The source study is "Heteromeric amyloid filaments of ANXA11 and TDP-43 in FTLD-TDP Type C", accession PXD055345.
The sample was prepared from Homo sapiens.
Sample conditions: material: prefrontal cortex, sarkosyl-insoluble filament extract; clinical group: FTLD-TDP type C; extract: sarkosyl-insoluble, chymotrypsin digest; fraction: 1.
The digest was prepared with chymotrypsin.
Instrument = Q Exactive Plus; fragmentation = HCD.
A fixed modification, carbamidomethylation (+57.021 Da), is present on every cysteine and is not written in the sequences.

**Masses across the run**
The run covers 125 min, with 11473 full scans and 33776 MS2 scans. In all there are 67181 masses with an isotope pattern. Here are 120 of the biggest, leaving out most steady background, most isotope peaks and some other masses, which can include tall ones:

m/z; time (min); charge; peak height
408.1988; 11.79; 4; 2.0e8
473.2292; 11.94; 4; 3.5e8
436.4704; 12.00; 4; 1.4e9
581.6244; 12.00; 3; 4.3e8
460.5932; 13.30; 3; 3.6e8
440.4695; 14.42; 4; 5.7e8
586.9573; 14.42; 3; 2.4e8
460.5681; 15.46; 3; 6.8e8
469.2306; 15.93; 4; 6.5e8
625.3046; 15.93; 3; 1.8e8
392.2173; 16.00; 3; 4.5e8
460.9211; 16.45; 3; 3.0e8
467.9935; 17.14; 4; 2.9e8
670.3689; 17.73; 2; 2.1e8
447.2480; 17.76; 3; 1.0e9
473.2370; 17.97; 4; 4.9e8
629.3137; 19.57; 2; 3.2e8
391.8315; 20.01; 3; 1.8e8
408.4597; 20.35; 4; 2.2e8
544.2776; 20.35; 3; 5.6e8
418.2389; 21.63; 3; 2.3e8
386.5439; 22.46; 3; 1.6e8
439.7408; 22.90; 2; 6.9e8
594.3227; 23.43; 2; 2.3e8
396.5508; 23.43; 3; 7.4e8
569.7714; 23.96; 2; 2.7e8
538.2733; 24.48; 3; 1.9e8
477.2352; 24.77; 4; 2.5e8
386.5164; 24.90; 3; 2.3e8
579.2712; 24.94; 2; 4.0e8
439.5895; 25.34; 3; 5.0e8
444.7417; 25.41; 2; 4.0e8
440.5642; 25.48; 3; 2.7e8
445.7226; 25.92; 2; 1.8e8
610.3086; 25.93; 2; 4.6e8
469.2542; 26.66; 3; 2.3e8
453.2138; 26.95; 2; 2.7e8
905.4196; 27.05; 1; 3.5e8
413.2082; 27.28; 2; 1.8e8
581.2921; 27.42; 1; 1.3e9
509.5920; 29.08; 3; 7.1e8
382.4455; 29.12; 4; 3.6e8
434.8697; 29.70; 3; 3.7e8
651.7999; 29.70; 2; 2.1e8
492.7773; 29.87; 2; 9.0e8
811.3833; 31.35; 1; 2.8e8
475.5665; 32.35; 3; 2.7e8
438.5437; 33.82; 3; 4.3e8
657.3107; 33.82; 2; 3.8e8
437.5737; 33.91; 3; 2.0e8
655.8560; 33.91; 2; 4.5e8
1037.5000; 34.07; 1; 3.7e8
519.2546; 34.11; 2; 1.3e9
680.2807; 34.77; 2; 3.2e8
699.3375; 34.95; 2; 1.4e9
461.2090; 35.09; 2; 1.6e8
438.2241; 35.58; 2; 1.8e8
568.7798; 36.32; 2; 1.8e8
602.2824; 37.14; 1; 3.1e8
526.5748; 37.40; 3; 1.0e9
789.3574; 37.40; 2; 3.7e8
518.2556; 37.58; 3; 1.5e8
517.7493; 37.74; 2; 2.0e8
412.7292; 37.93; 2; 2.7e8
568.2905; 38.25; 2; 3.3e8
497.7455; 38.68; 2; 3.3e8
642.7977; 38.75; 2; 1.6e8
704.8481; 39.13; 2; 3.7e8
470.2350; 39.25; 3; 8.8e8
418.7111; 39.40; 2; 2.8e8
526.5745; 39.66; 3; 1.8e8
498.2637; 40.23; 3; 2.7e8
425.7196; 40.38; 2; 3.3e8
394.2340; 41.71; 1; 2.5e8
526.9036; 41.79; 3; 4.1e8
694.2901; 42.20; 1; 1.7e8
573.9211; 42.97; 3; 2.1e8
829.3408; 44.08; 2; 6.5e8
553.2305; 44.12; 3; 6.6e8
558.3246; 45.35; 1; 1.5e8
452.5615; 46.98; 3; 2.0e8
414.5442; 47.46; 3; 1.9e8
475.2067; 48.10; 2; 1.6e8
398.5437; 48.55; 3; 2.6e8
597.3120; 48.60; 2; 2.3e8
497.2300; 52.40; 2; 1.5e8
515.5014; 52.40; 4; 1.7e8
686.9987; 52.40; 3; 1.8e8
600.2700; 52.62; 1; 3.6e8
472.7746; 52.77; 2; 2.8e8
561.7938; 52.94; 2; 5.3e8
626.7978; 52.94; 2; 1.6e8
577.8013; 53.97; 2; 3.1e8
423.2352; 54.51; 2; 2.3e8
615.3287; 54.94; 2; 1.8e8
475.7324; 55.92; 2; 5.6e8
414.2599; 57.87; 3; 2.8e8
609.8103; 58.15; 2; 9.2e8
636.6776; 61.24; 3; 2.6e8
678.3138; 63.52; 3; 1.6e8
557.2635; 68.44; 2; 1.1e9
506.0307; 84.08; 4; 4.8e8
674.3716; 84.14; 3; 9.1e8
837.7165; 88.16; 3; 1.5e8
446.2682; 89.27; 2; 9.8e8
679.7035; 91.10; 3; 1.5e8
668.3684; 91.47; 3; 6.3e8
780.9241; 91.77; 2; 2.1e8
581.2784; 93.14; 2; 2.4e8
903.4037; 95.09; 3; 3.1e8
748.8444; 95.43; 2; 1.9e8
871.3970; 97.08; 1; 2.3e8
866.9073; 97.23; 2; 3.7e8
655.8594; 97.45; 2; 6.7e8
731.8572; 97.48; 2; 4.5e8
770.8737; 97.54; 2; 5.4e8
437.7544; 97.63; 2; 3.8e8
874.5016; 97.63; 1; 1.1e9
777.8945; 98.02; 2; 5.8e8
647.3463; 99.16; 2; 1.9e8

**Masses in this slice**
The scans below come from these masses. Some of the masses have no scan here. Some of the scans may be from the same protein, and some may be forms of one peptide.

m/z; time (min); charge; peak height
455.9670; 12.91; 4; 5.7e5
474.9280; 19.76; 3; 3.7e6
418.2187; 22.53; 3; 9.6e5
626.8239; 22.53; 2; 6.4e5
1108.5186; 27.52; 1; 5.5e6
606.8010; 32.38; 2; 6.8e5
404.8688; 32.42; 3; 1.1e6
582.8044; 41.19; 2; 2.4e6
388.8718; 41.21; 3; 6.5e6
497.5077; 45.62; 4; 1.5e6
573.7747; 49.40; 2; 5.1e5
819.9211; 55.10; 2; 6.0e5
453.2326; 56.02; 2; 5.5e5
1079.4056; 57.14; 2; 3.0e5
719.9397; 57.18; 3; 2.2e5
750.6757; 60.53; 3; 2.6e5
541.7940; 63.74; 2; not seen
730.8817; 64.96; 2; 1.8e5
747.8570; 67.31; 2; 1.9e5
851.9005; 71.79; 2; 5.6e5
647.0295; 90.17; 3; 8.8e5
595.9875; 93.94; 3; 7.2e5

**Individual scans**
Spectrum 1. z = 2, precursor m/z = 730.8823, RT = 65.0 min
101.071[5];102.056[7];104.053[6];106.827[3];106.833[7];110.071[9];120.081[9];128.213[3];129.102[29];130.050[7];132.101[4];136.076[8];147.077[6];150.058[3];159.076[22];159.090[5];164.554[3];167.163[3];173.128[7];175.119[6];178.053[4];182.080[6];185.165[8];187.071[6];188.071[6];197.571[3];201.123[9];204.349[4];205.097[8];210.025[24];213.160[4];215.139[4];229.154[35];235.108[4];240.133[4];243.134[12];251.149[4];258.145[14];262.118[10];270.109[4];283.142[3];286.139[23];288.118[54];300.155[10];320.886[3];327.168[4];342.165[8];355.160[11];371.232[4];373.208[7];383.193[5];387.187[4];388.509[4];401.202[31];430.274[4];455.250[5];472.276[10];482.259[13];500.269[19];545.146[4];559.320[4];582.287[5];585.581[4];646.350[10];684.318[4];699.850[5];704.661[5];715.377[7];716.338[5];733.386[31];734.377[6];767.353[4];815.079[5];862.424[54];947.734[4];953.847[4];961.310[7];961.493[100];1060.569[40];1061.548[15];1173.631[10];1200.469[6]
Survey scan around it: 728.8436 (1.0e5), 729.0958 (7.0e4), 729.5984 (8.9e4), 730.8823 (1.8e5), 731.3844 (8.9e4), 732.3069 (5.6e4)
Ions assigned:
y1 +R: 175.119
y4 +AAI: 430.274
y5 +E: 559.320
y6 +S: 646.350
y7 +S: 733.386
y8 +E: 862.424
y9 +V: 961.493
y10 +V: 1060.569
b2 +TG: 159.076
b3 +E: 288.118
b4 +L: 401.202
b5 +V: 500.269
y7-H2O: 715.377
b3-H2O: 270.109
b4-H2O: 383.193
b5-H2O: 482.259
a4: 373.208
a5: 472.276
int(LV-CO): 185.165
int(GE): 187.071
int(LV): 213.160
int(EL-CO): 215.139
int(EL): 243.134
int(GEL): 300.155
E immonium: 102.056
Peptide call: TGELVVESSEAAIR [99%]
Source protein: Vacuolar protein sorting-associated protein 26C (VPS26C, O14972)

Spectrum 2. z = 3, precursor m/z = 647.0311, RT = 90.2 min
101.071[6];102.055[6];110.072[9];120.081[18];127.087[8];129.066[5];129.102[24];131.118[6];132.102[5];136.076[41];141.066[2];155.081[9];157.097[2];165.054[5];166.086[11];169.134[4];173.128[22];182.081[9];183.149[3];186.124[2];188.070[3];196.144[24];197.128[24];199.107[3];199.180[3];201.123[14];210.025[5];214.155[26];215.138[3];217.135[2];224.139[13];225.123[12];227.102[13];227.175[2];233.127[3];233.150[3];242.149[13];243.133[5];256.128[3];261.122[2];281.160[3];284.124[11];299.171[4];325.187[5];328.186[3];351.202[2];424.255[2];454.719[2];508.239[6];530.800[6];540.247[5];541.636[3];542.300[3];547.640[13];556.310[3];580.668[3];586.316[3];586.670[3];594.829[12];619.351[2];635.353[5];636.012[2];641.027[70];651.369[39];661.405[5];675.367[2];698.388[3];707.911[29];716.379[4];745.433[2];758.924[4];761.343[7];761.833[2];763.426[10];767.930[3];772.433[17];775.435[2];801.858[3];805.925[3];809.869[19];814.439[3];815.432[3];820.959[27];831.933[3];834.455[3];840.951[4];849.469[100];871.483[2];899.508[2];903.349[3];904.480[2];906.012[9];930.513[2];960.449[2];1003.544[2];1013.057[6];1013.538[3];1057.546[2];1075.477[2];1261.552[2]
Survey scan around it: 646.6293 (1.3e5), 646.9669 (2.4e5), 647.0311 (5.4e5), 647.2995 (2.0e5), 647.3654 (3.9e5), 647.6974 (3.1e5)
Ions assigned:
y1 +Y: 182.081
y5: 661.405
y7 +EN: 904.480
y8++ +R: 530.800
y9++ +Q: 594.829
y10++ +L: 651.369
y11++ +I: 707.911
y12++ +E: 772.433
y13++ +P: 820.959
y13+++: 547.640
y14++ +G: 849.469
y15++ +L: 906.012
b2 +QL: 242.149
b3 +G: 299.171
y9-NH3++: 586.316
y12-H2O++: 763.426
y14-NH3++: 840.951
b2-H2O: 224.139
b2-NH3: 225.123
b3-H2O: 281.160
b5-NH3: 508.239
a1: 101.071
a2: 214.155
parent-H2O+++: 641.027
int(GP-CO): 127.087
int(GP): 155.081
int(PE-CO): 199.107
int(IL-CO): 199.180
int(EI-CO): 215.138
int(PE): 227.102
int(IL): 227.175
int(EI): 243.133
int(GPE): 284.124
E immonium: 102.055
Y immonium: 136.076
Peptide call: QLGPEILQRENPRLIY [99%]
Source protein: Alpha-methylacyl-CoA racemase (AMACR, Q9UHK6)

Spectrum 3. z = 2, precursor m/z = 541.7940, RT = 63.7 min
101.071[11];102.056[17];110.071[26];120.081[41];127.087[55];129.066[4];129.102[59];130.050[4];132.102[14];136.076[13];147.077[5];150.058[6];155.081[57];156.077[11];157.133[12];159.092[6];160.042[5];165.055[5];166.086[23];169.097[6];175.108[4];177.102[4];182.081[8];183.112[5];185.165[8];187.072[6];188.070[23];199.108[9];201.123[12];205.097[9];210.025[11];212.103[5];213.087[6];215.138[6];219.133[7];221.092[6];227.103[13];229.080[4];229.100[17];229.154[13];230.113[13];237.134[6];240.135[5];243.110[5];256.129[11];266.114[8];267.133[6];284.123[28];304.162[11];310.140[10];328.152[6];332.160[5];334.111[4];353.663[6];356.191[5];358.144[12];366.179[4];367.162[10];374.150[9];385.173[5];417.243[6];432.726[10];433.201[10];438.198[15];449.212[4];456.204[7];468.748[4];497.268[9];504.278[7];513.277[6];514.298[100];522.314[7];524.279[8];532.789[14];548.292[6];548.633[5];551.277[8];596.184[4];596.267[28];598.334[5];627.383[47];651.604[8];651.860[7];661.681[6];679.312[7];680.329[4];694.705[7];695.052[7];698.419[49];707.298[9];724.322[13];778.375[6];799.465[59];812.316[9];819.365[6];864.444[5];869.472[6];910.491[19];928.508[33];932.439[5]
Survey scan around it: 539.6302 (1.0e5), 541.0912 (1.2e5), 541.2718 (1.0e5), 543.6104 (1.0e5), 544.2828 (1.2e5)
Ions assigned:
y1 +L: 132.102
y3 +RE: 417.243
y4 +P: 514.298
y5 +I: 627.383
y6 +A: 698.419
y7 +T: 799.465
y8 +E: 928.508
b2 +GP: 155.081
b3 +E: 284.123
b4 +T: 385.173
b5 +A: 456.204
y4-NH3: 497.268
y8-H2O: 910.491
y9-H2O++: 504.278
b3-H2O: 266.114
b4-H2O: 367.162
b5-H2O: 438.198
b6-H2O: 551.277
a2: 127.087
a3: 256.129
parent-H2O++: 532.789
int(PE-CO): 199.108
int(PE): 227.103
int(PET-H2O): 310.140
int(PET): 328.152
E immonium: 102.056
Peptide call: GPETAIPREL [99%]
Source protein: Coenzyme Q-binding protein COQ10 homolog A, mitochondrial (COQ10A, Q96MF6)

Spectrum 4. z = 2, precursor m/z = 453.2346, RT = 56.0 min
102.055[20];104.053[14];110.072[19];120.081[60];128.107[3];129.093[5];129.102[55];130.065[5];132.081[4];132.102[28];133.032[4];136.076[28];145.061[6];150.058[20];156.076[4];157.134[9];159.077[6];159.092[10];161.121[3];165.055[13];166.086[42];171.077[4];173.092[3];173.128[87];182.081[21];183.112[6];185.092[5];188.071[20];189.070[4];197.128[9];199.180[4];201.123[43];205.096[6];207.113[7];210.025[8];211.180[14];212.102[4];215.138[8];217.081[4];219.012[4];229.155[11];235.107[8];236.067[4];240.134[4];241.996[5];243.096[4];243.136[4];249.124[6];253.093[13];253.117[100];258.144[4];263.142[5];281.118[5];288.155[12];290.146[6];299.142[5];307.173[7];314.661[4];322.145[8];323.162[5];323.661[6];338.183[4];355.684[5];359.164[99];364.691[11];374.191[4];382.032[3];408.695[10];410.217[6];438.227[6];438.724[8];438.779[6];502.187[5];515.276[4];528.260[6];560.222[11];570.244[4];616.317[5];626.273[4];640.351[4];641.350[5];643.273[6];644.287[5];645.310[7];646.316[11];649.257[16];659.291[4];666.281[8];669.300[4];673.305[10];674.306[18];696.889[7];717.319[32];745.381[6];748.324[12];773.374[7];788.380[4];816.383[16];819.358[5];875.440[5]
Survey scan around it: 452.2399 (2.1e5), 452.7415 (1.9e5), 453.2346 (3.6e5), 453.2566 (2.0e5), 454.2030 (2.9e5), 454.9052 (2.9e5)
Ions assigned: -
Peptide call: unassigned

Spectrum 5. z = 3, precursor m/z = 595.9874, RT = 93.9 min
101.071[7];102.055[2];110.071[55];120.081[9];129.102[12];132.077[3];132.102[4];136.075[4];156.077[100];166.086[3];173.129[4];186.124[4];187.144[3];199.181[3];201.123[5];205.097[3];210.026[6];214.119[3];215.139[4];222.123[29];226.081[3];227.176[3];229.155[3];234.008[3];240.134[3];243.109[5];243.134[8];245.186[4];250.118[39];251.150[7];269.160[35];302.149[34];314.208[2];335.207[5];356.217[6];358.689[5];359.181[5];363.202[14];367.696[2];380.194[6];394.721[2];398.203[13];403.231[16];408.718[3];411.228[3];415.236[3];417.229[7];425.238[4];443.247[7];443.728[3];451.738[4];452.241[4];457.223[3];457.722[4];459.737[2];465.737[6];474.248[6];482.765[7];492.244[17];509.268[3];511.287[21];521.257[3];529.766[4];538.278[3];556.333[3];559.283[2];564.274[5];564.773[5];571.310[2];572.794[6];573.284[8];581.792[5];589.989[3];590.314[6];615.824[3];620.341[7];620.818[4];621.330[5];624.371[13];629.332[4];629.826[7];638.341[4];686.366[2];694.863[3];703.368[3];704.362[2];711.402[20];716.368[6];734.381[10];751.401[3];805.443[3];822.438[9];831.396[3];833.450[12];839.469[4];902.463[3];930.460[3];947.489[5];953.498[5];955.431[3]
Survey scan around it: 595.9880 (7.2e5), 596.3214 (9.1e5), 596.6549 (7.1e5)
Ions assigned: -
Peptide call: unidentified

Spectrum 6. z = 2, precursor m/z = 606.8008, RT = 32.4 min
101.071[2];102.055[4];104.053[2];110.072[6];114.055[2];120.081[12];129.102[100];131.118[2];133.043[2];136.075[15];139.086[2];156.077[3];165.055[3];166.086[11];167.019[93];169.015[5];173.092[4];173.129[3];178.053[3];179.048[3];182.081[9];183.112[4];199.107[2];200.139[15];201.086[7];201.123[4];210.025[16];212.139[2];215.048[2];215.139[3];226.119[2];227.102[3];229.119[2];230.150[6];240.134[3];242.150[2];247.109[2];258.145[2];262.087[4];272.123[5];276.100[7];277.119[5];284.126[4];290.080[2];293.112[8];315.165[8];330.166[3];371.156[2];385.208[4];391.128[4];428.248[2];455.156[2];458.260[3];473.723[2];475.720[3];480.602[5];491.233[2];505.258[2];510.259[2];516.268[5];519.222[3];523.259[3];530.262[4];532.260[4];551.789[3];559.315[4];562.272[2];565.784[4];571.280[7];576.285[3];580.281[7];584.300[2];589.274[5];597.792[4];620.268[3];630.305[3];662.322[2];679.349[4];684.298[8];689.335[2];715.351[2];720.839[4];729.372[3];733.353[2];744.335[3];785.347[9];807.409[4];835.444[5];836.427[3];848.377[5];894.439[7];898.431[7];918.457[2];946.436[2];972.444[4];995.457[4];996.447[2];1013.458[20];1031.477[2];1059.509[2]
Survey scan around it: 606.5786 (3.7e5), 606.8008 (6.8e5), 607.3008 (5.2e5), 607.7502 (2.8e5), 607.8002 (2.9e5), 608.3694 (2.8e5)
Ions assigned:
y1 +F: 166.086
y3 +CE: 455.156
y5 +KT: 684.298
y6 +T: 785.347
y7 +L: 898.431
y8 +D: 1013.458
y9++ +K: 571.280
b2 +AK: 200.139
b3 +D: 315.165
b4 +L: 428.248
y2-H2O: 277.119
y9-H2O++: 562.272
b2-NH3: 183.112
parent-H2O++: 597.792
int(DLT): 330.166
int(TCE): 391.128
int(KDLT): 458.260
int(KTCE): 519.222
E immonium: 102.055
F immonium: 120.081
C(cam) immonium: 133.043
Peptide call: AKDLTKTCEF [99%]
Source protein: Vacuolar protein sorting-associated protein 26C (VPS26C, O14972)

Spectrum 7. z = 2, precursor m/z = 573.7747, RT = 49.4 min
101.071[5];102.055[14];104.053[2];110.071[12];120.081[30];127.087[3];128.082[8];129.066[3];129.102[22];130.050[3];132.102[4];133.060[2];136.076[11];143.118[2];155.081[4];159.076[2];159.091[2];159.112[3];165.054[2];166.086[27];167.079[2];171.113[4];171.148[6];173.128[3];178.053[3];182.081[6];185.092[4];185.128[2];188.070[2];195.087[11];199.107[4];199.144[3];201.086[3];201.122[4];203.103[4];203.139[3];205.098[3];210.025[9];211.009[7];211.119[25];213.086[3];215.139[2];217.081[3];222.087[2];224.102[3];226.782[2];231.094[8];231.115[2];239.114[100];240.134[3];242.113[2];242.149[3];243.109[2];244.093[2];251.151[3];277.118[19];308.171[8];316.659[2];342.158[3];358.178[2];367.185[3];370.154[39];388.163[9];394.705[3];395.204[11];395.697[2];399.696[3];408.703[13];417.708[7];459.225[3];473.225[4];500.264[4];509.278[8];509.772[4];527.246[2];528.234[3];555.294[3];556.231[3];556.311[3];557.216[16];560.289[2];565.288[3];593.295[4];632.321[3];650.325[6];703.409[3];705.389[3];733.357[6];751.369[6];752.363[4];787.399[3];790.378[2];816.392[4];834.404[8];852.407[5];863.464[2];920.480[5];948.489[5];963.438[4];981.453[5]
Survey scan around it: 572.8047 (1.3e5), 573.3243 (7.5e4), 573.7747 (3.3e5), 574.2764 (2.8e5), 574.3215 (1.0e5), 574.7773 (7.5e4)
Ions assigned:
y1 +F: 166.086
b2 +GH: 195.087
b3 +L: 308.171
b4 +S: 395.204
b7 +PTG: 650.325
b8 +T: 751.369
b10 +TE: 981.453
y2-H2O: 277.118
b7-H2O++: 316.659
b8-H2O: 733.357
b8-H2O++: 367.185
b9-H2O: 834.404
b9-H2O++: 417.708
E immonium: 102.055
H immonium: 110.071
F immonium: 120.081
Peptide call: GHLSPTGTTEF [99%]
Source protein: Fibrinogen gamma chain (FGG, P02679)

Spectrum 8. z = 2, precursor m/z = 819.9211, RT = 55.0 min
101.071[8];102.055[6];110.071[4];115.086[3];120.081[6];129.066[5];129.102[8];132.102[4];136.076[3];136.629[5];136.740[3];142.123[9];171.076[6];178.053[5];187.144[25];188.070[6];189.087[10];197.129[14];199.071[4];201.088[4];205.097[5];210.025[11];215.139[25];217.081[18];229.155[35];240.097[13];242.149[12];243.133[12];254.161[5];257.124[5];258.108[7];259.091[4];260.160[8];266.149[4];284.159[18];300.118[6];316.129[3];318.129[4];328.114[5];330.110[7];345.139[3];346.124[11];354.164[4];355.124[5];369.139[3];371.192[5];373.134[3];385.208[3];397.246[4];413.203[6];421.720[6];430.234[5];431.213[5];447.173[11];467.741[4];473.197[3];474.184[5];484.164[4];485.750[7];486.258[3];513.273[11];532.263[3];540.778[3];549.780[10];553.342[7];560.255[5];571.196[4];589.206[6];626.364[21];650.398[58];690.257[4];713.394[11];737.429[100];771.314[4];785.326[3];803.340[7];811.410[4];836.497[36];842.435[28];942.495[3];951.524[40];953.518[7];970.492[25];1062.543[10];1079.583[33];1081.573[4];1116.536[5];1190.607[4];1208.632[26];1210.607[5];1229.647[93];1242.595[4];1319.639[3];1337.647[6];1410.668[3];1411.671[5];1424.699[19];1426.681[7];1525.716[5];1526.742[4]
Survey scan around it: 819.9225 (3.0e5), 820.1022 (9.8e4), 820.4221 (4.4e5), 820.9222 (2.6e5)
Ions assigned:
y1 +L: 132.102
y2 +P: 229.155
y4 +PA: 397.246
y5 +R: 553.342
y6 +P: 650.398
y7 +S: 737.429
y8 +V: 836.497
y9 +D: 951.524
y10 +Q: 1079.583
y11 +E: 1208.632
y13 +SE: 1424.699
b2 +IT: 215.139
b4 +SE: 431.213
b5 +E: 560.255
b7 +QD: 803.340
b11: 1242.595
y11-H2O: 1190.607
b2-H2O: 197.129
b3-H2O: 284.159
b4-H2O: 413.203
b7-H2O: 785.326
a2: 187.144
a5: 532.263
parent-NH3++: 811.410
int(TS-H2O): 171.076
int(TS): 189.087
int(SE-H2O): 199.071
int(SE): 217.081
int(EQ-H2O): 240.097
int(PR): 254.161
int(EQ): 258.108
int(EE): 259.091
int(PAP): 266.149
int(TSE-H2O): 300.118
int(TSE): 318.129
int(SEE-H2O): 328.114
int(SEE): 346.124
int(EQD-H2O): 355.124
int(EQD): 373.134
int(TSEE): 447.173
int(SEEQ): 474.184
Q immonium: 101.071
E immonium: 102.055
Peptide call: ITSEEQDVSPRPAPL [99%]
Source protein: Alpha-methylacyl-CoA racemase (AMACR, Q9UHK6)

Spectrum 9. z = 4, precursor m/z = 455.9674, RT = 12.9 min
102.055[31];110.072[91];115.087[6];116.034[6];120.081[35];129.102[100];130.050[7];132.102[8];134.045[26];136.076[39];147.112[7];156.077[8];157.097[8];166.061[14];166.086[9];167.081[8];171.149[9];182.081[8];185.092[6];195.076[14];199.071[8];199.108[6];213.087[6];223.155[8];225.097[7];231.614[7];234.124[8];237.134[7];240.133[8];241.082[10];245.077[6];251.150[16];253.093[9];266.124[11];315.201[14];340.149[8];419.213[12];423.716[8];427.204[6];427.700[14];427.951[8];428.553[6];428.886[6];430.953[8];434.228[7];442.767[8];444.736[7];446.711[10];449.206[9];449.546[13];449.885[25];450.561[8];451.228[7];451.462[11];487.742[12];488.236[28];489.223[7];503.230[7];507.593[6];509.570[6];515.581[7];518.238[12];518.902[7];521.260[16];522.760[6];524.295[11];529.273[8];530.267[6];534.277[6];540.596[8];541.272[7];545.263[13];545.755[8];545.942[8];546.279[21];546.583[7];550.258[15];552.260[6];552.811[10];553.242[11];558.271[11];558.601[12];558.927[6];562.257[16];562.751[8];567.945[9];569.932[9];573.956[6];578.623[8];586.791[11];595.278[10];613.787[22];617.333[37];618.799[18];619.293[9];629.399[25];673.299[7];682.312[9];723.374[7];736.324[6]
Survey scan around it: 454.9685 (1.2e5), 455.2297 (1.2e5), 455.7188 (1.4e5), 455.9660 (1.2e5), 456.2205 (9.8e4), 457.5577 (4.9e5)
Ions assigned:
y1 +F: 166.086
y5: 595.278
y6 +K: 723.374
y7++ +N: 419.213
y8++ +H: 487.742
y9++ +D: 545.263
y10++ +H: 613.787
y11++ +H: 682.312
y12+++ +V: 488.236
y13+++ +V: 521.260
b14+++: 552.260
y4-NH3: 449.206
y11-H2O++: 673.299
b2-H2O: 241.082
b3-H2O: 340.149
a1: 102.055
parent-NH3++++: 451.462
int(VHHD): 489.223
H immonium: 110.072
F immonium: 120.081
Peptide call: EEVVHHDHNKERGSF picked at isotope +1 [99%]
Source protein: Alpha-methylacyl-CoA racemase (AMACR, Q9UHK6)

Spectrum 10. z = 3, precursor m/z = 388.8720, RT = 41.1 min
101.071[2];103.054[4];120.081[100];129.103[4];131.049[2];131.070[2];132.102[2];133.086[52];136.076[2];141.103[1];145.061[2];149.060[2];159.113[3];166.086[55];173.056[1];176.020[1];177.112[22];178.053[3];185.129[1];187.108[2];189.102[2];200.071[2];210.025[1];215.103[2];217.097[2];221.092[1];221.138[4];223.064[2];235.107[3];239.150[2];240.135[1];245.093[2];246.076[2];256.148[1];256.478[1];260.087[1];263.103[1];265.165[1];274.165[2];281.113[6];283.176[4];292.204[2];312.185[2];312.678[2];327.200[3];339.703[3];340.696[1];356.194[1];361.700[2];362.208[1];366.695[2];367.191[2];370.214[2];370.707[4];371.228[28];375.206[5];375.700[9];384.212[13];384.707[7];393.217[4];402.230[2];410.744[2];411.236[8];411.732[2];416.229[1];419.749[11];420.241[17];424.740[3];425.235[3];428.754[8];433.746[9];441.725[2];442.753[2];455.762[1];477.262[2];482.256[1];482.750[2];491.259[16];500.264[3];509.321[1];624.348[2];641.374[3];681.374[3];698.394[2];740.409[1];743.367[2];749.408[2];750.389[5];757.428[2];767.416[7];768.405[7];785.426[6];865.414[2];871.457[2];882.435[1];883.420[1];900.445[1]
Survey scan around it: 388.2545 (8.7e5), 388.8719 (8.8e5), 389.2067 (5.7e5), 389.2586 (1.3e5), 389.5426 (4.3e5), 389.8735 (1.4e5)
Ions assigned:
y1 +F: 166.086
y2 +D: 281.113
b5: 641.374
b6 +G: 698.394
b7 +S: 785.426
b7++: 393.217
b8++ +V: 442.753
b9++ +D: 500.264
y2-H2O: 263.103
b2-H2O: 239.150
b2-NH3: 240.135
b2-H2O++: 120.081
b4-NH3: 509.321
b5-NH3: 624.348
b5-H2O++: 312.185
b5-NH3++: 312.678
b6-NH3: 681.374
b6-H2O++: 340.696
b7-H2O: 767.416
b7-NH3: 768.405
b7-H2O++: 384.212
b7-NH3++: 384.707
b8-H2O++: 433.746
b9-H2O++: 491.259
a1: 101.071
a7: 757.428
int(GS): 145.061
int(SV-CO): 159.113
int(DG): 173.056
int(SV): 187.108
int(VD): 215.103
int(DGS): 260.087
Peptide call: QKRLDGSVDF [99%]
Source protein: Fibrinogen gamma chain (FGG, P02679)

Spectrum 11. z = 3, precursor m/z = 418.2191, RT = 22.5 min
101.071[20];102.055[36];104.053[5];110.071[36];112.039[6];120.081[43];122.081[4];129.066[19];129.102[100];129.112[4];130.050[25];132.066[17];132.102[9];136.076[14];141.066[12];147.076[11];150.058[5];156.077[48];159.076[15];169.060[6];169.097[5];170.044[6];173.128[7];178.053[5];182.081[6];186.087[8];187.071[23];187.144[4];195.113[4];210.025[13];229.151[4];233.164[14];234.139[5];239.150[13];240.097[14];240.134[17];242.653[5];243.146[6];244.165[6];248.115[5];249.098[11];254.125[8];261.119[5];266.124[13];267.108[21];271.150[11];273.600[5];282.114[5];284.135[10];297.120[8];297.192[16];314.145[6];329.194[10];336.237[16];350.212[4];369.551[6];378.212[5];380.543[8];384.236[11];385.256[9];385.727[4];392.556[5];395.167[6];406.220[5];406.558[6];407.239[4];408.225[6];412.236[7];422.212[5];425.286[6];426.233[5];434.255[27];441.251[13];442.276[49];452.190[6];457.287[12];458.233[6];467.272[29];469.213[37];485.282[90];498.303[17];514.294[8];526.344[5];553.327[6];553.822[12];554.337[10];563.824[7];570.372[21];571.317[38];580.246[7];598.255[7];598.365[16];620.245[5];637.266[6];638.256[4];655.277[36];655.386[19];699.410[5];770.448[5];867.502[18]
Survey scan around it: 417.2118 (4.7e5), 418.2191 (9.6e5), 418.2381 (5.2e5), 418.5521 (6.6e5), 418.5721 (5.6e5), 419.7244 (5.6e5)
Ions assigned:
y1 +H: 156.077
y2 +Q: 284.135
y4 +GQ: 469.213
y5 +E: 598.255
y6 +G: 655.277
b2 +NR: 271.150
b3 +L: 384.236
b4 +T: 485.282
b4++: 243.146
b5 +I: 598.365
b6 +G: 655.386
y2-H2O: 266.124
y2-NH3: 267.108
y3-NH3: 395.167
y4-NH3: 452.190
y5-H2O: 580.246
y6-H2O: 637.266
y6-NH3: 638.256
b2-NH3: 254.125
b4-H2O: 467.272
b4-H2O++: 234.139
a4: 457.287
a5: 570.372
int(GQQ): 314.145
Q immonium: 101.071
E immonium: 102.055
H immonium: 110.071
R immonium: 129.112
Peptide call: NRLTIGEGQQH [99%]
Source protein: Fibrinogen gamma chain (FGG, P02679)

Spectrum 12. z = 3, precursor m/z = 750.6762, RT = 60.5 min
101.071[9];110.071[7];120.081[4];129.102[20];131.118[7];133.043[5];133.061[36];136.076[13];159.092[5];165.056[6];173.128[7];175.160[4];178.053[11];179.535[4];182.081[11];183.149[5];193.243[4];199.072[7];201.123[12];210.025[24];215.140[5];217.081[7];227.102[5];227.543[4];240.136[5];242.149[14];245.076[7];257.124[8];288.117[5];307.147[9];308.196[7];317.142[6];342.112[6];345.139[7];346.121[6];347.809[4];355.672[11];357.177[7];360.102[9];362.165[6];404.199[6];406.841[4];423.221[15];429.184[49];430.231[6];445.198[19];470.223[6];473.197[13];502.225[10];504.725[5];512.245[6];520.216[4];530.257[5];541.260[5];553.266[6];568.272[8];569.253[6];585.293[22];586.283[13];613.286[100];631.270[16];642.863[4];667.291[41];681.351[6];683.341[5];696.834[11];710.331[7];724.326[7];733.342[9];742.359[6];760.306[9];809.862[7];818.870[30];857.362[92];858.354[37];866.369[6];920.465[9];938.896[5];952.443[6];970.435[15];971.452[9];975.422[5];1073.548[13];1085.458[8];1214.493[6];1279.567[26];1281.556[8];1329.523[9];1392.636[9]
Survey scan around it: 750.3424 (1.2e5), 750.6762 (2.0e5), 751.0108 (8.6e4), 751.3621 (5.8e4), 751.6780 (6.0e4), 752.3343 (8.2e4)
Ions assigned:
y3 +PDD: 346.121
y4 +R: 502.225
y5 +E: 631.270
y6 +E: 760.306
y7 +P: 857.362
y7++: 429.184
y8 +L: 970.435
y9 +D: 1085.458
y11 +DE: 1329.523
y14++ +PPI: 818.870
b2 +RC: 317.142
b3 +Q: 445.198
b5 +PA: 613.286
b5++: 307.147
b6 +P: 710.331
b6++: 355.672
b7++ +P: 404.199
b8 +I: 920.465
b11 +DED: 1279.567
b12 +L: 1392.636
b12++: 696.834
b16++: 952.443
y14-H2O++: 809.862
a5: 585.293
int(DE-CO): 217.081
int(PE): 227.102
int(DE): 245.076
int(PPI): 308.196
int(DED): 360.102
int(PPID): 423.221
int(PEER): 512.245
int(PPIDED): 667.291
int(PEERPD): 724.326
Q immonium: 101.071
C(cam) immonium: 133.043
Peptide call: RCQPAPPIDEDLPEERPDD picked at isotope +1 [99%]
Source protein: Adenosine receptor A1 (ADORA1, P30542)

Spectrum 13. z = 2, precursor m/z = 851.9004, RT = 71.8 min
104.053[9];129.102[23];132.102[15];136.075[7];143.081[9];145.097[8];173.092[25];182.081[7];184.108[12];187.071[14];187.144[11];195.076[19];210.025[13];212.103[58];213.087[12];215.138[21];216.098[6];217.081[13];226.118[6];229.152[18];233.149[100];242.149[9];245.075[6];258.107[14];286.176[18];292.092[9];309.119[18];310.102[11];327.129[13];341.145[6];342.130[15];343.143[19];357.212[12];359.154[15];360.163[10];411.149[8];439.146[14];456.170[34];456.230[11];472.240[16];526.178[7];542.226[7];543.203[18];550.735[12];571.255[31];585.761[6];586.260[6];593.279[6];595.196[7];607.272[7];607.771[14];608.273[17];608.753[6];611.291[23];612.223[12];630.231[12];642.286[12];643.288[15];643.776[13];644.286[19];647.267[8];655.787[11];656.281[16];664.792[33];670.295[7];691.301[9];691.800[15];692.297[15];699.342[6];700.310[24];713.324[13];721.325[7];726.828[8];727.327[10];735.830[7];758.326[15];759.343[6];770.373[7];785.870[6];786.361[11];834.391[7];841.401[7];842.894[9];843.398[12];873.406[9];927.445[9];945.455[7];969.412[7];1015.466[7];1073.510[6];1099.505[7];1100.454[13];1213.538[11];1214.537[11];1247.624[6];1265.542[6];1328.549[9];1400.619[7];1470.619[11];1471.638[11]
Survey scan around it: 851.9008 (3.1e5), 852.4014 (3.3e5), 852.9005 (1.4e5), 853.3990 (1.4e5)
Ions assigned:
y1 +L: 132.102
y2 +T: 233.149
y9: 945.455
y12 +SSK: 1247.624
b2 +NP: 212.103
b3 +D: 327.129
b4 +E: 456.170
b5 +S: 543.203
b6 +S: 630.231
b7 +K: 758.326
b9 +PN: 969.412
b10 +M: 1100.454
b10++: 550.735
b11 +I: 1213.538
b11++: 607.272
b12++ +D: 664.792
b13++ +A: 700.310
b14++ +A: 735.830
b15++ +T: 786.361
y2-H2O: 215.138
y3-H2O: 286.176
y4-H2O: 357.212
y5-H2O: 472.240
y9-H2O: 927.445
y15-H2O++: 785.870
b2-NH3: 195.076
b3-H2O: 309.119
b3-NH3: 310.102
b4-NH3: 439.146
b5-NH3: 526.178
b6-H2O: 612.223
b10-NH3++: 542.226
b12-H2O++: 655.787
b12-NH3++: 656.281
b13-H2O++: 691.301
b13-NH3++: 691.800
b14-H2O++: 726.828
b14-NH3++: 727.327
a2: 184.108
parent-H2O++: 842.894
parent-NH3++: 843.398
int(AA): 143.081
int(AT-CO): 145.097
int(AT): 173.092
int(DA): 187.071
int(PD): 213.087
int(ES): 217.081
int(DE): 245.075
int(DAA): 258.107
int(PDE): 342.130
int(PNM): 343.143
int(DAAT): 359.154
int(PNMID): 571.255
int(PNMIDA): 642.286
int(PDESSK): 644.286
M immonium: 104.053
b13-NH3++ isotope: 692.297
b11 isotope: 1214.537
Peptide call: NPDESSKPNMIDAATL [99%]
Source protein: Fibrinogen gamma chain (FGG, P02679)

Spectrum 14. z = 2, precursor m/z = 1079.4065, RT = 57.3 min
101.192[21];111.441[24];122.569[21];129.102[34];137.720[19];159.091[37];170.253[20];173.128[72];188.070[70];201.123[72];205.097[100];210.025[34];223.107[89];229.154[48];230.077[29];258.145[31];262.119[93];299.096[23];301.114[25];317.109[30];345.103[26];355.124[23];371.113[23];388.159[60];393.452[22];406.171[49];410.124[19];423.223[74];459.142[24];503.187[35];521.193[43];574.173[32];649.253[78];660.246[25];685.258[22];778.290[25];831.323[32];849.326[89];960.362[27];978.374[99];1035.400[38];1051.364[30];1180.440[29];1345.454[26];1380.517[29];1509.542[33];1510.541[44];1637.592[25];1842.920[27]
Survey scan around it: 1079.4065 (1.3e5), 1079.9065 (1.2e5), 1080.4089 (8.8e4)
Ions assigned:
y1 +W: 205.097
y2 +G: 262.119
y4 +GS: 406.171
y5 +D: 521.193
y6 +Q: 649.253
y7 +E: 778.290
y11: 1180.440
b2 +DN: 230.077
b3 +D: 345.103
b4 +N: 459.142
b5 +D: 574.173
b7 +KF: 849.326
b8 +E: 978.374
b9 +G: 1035.400
b12 +NCA: 1380.517
b13 +E: 1509.542
b14 +Q: 1637.592
y4-H2O: 388.159
y5-H2O: 503.187
b7-H2O: 831.323
b8-H2O: 960.362
a3: 317.109
int(EGN): 301.114
W immonium: 159.091
b13 isotope: 1510.541
Peptide call: DNDNDKFEGNCAEQDGSGW [99%]
Source protein: Fibrinogen gamma chain (FGG, P02679)

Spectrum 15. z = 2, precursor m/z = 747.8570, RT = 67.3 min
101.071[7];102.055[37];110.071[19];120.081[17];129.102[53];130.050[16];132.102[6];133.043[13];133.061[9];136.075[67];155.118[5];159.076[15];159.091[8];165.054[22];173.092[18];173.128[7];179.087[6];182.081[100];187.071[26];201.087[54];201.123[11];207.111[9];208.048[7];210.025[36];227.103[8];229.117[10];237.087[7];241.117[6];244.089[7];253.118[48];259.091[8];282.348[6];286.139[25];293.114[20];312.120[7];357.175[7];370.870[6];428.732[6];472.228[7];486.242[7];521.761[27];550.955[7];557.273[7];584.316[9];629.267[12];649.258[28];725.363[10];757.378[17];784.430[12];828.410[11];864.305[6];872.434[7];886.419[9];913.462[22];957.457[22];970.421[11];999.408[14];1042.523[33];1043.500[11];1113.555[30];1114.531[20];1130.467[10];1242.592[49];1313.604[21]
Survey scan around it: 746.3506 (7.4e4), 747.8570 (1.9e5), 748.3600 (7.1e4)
Ions assigned:
y1 +Y: 182.081
y2 +A: 253.118
b2 +DA: 187.071
b3 +V: 286.139
b4 +A: 357.175
b6 +AR: 584.316
b8 +SL: 784.430
b9 +E: 913.462
b10 +E: 1042.523
b10++: 521.761
b11 +A: 1113.555
b11++: 557.273
b12 +E: 1242.592
a2: 159.076
int(EA-CO): 173.092
int(SL-CO): 173.128
int(EA): 201.087
int(SL): 201.123
int(EE): 259.091
E immonium: 102.055
Y immonium: 136.075
Peptide call: DAVAARSLEEAEAY [99%]
Source protein: Keratin, type II cytoskeletal 80 (KRT80, Q6KB66) (or a close relative), a common contaminant

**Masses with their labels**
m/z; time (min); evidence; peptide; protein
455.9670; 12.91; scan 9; EEVVHHDHNKERGSF picked at isotope +1; AMACR
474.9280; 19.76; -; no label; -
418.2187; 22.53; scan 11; NRLTIGEGQQH; FGG
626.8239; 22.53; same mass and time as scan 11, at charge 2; NRLTIGEGQQH; FGG
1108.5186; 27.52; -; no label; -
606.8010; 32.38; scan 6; AKDLTKTCEF; VPS26C
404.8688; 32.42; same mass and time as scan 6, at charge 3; AKDLTKTCEF; VPS26C
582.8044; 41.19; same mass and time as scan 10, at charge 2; QKRLDGSVDF; FGG
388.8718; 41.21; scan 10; QKRLDGSVDF; FGG
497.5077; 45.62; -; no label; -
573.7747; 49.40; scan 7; GHLSPTGTTEF; FGG
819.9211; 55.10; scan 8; ITSEEQDVSPRPAPL; AMACR
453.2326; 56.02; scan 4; no label; -
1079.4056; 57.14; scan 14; DNDNDKFEGNCAEQDGSGW; FGG
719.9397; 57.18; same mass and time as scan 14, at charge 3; DNDNDKFEGNCAEQDGSGW; FGG
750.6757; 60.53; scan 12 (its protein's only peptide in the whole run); RCQPAPPIDEDLPEERPDD picked at isotope +1; ADORA1 (rests on one peptide)
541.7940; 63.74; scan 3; GPETAIPREL; COQ10A
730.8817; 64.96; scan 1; TGELVVESSEAAIR; VPS26C
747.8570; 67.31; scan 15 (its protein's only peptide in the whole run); DAVAARSLEEAEAY; KRT80 (or a close relative), a contaminant (rests on one peptide)
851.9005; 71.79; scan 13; NPDESSKPNMIDAATL; FGG
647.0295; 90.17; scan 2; QLGPEILQRENPRLIY; AMACR
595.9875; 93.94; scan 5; no label; -

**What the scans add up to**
- Scans 1 and 6: 2 peptides of Vacuolar protein sorting-associated protein 26C (VPS26C, O14972). These scans cover residues 130-139 and 194-207 of its 297 residues.
- Scans 2, 8 and 9: 3 peptides of Alpha-methylacyl-CoA racemase (AMACR, Q9UHK6). These scans cover residues 89-104 and 301-330 of its 382 residues.
- Scans 7, 10, 11, 13 and 14: 5 peptides of Fibrinogen gamma chain (FGG, P02679). These scans cover residues 95-110, 221-230, 242-252, 342-360 and 416-426 of its 453 residues.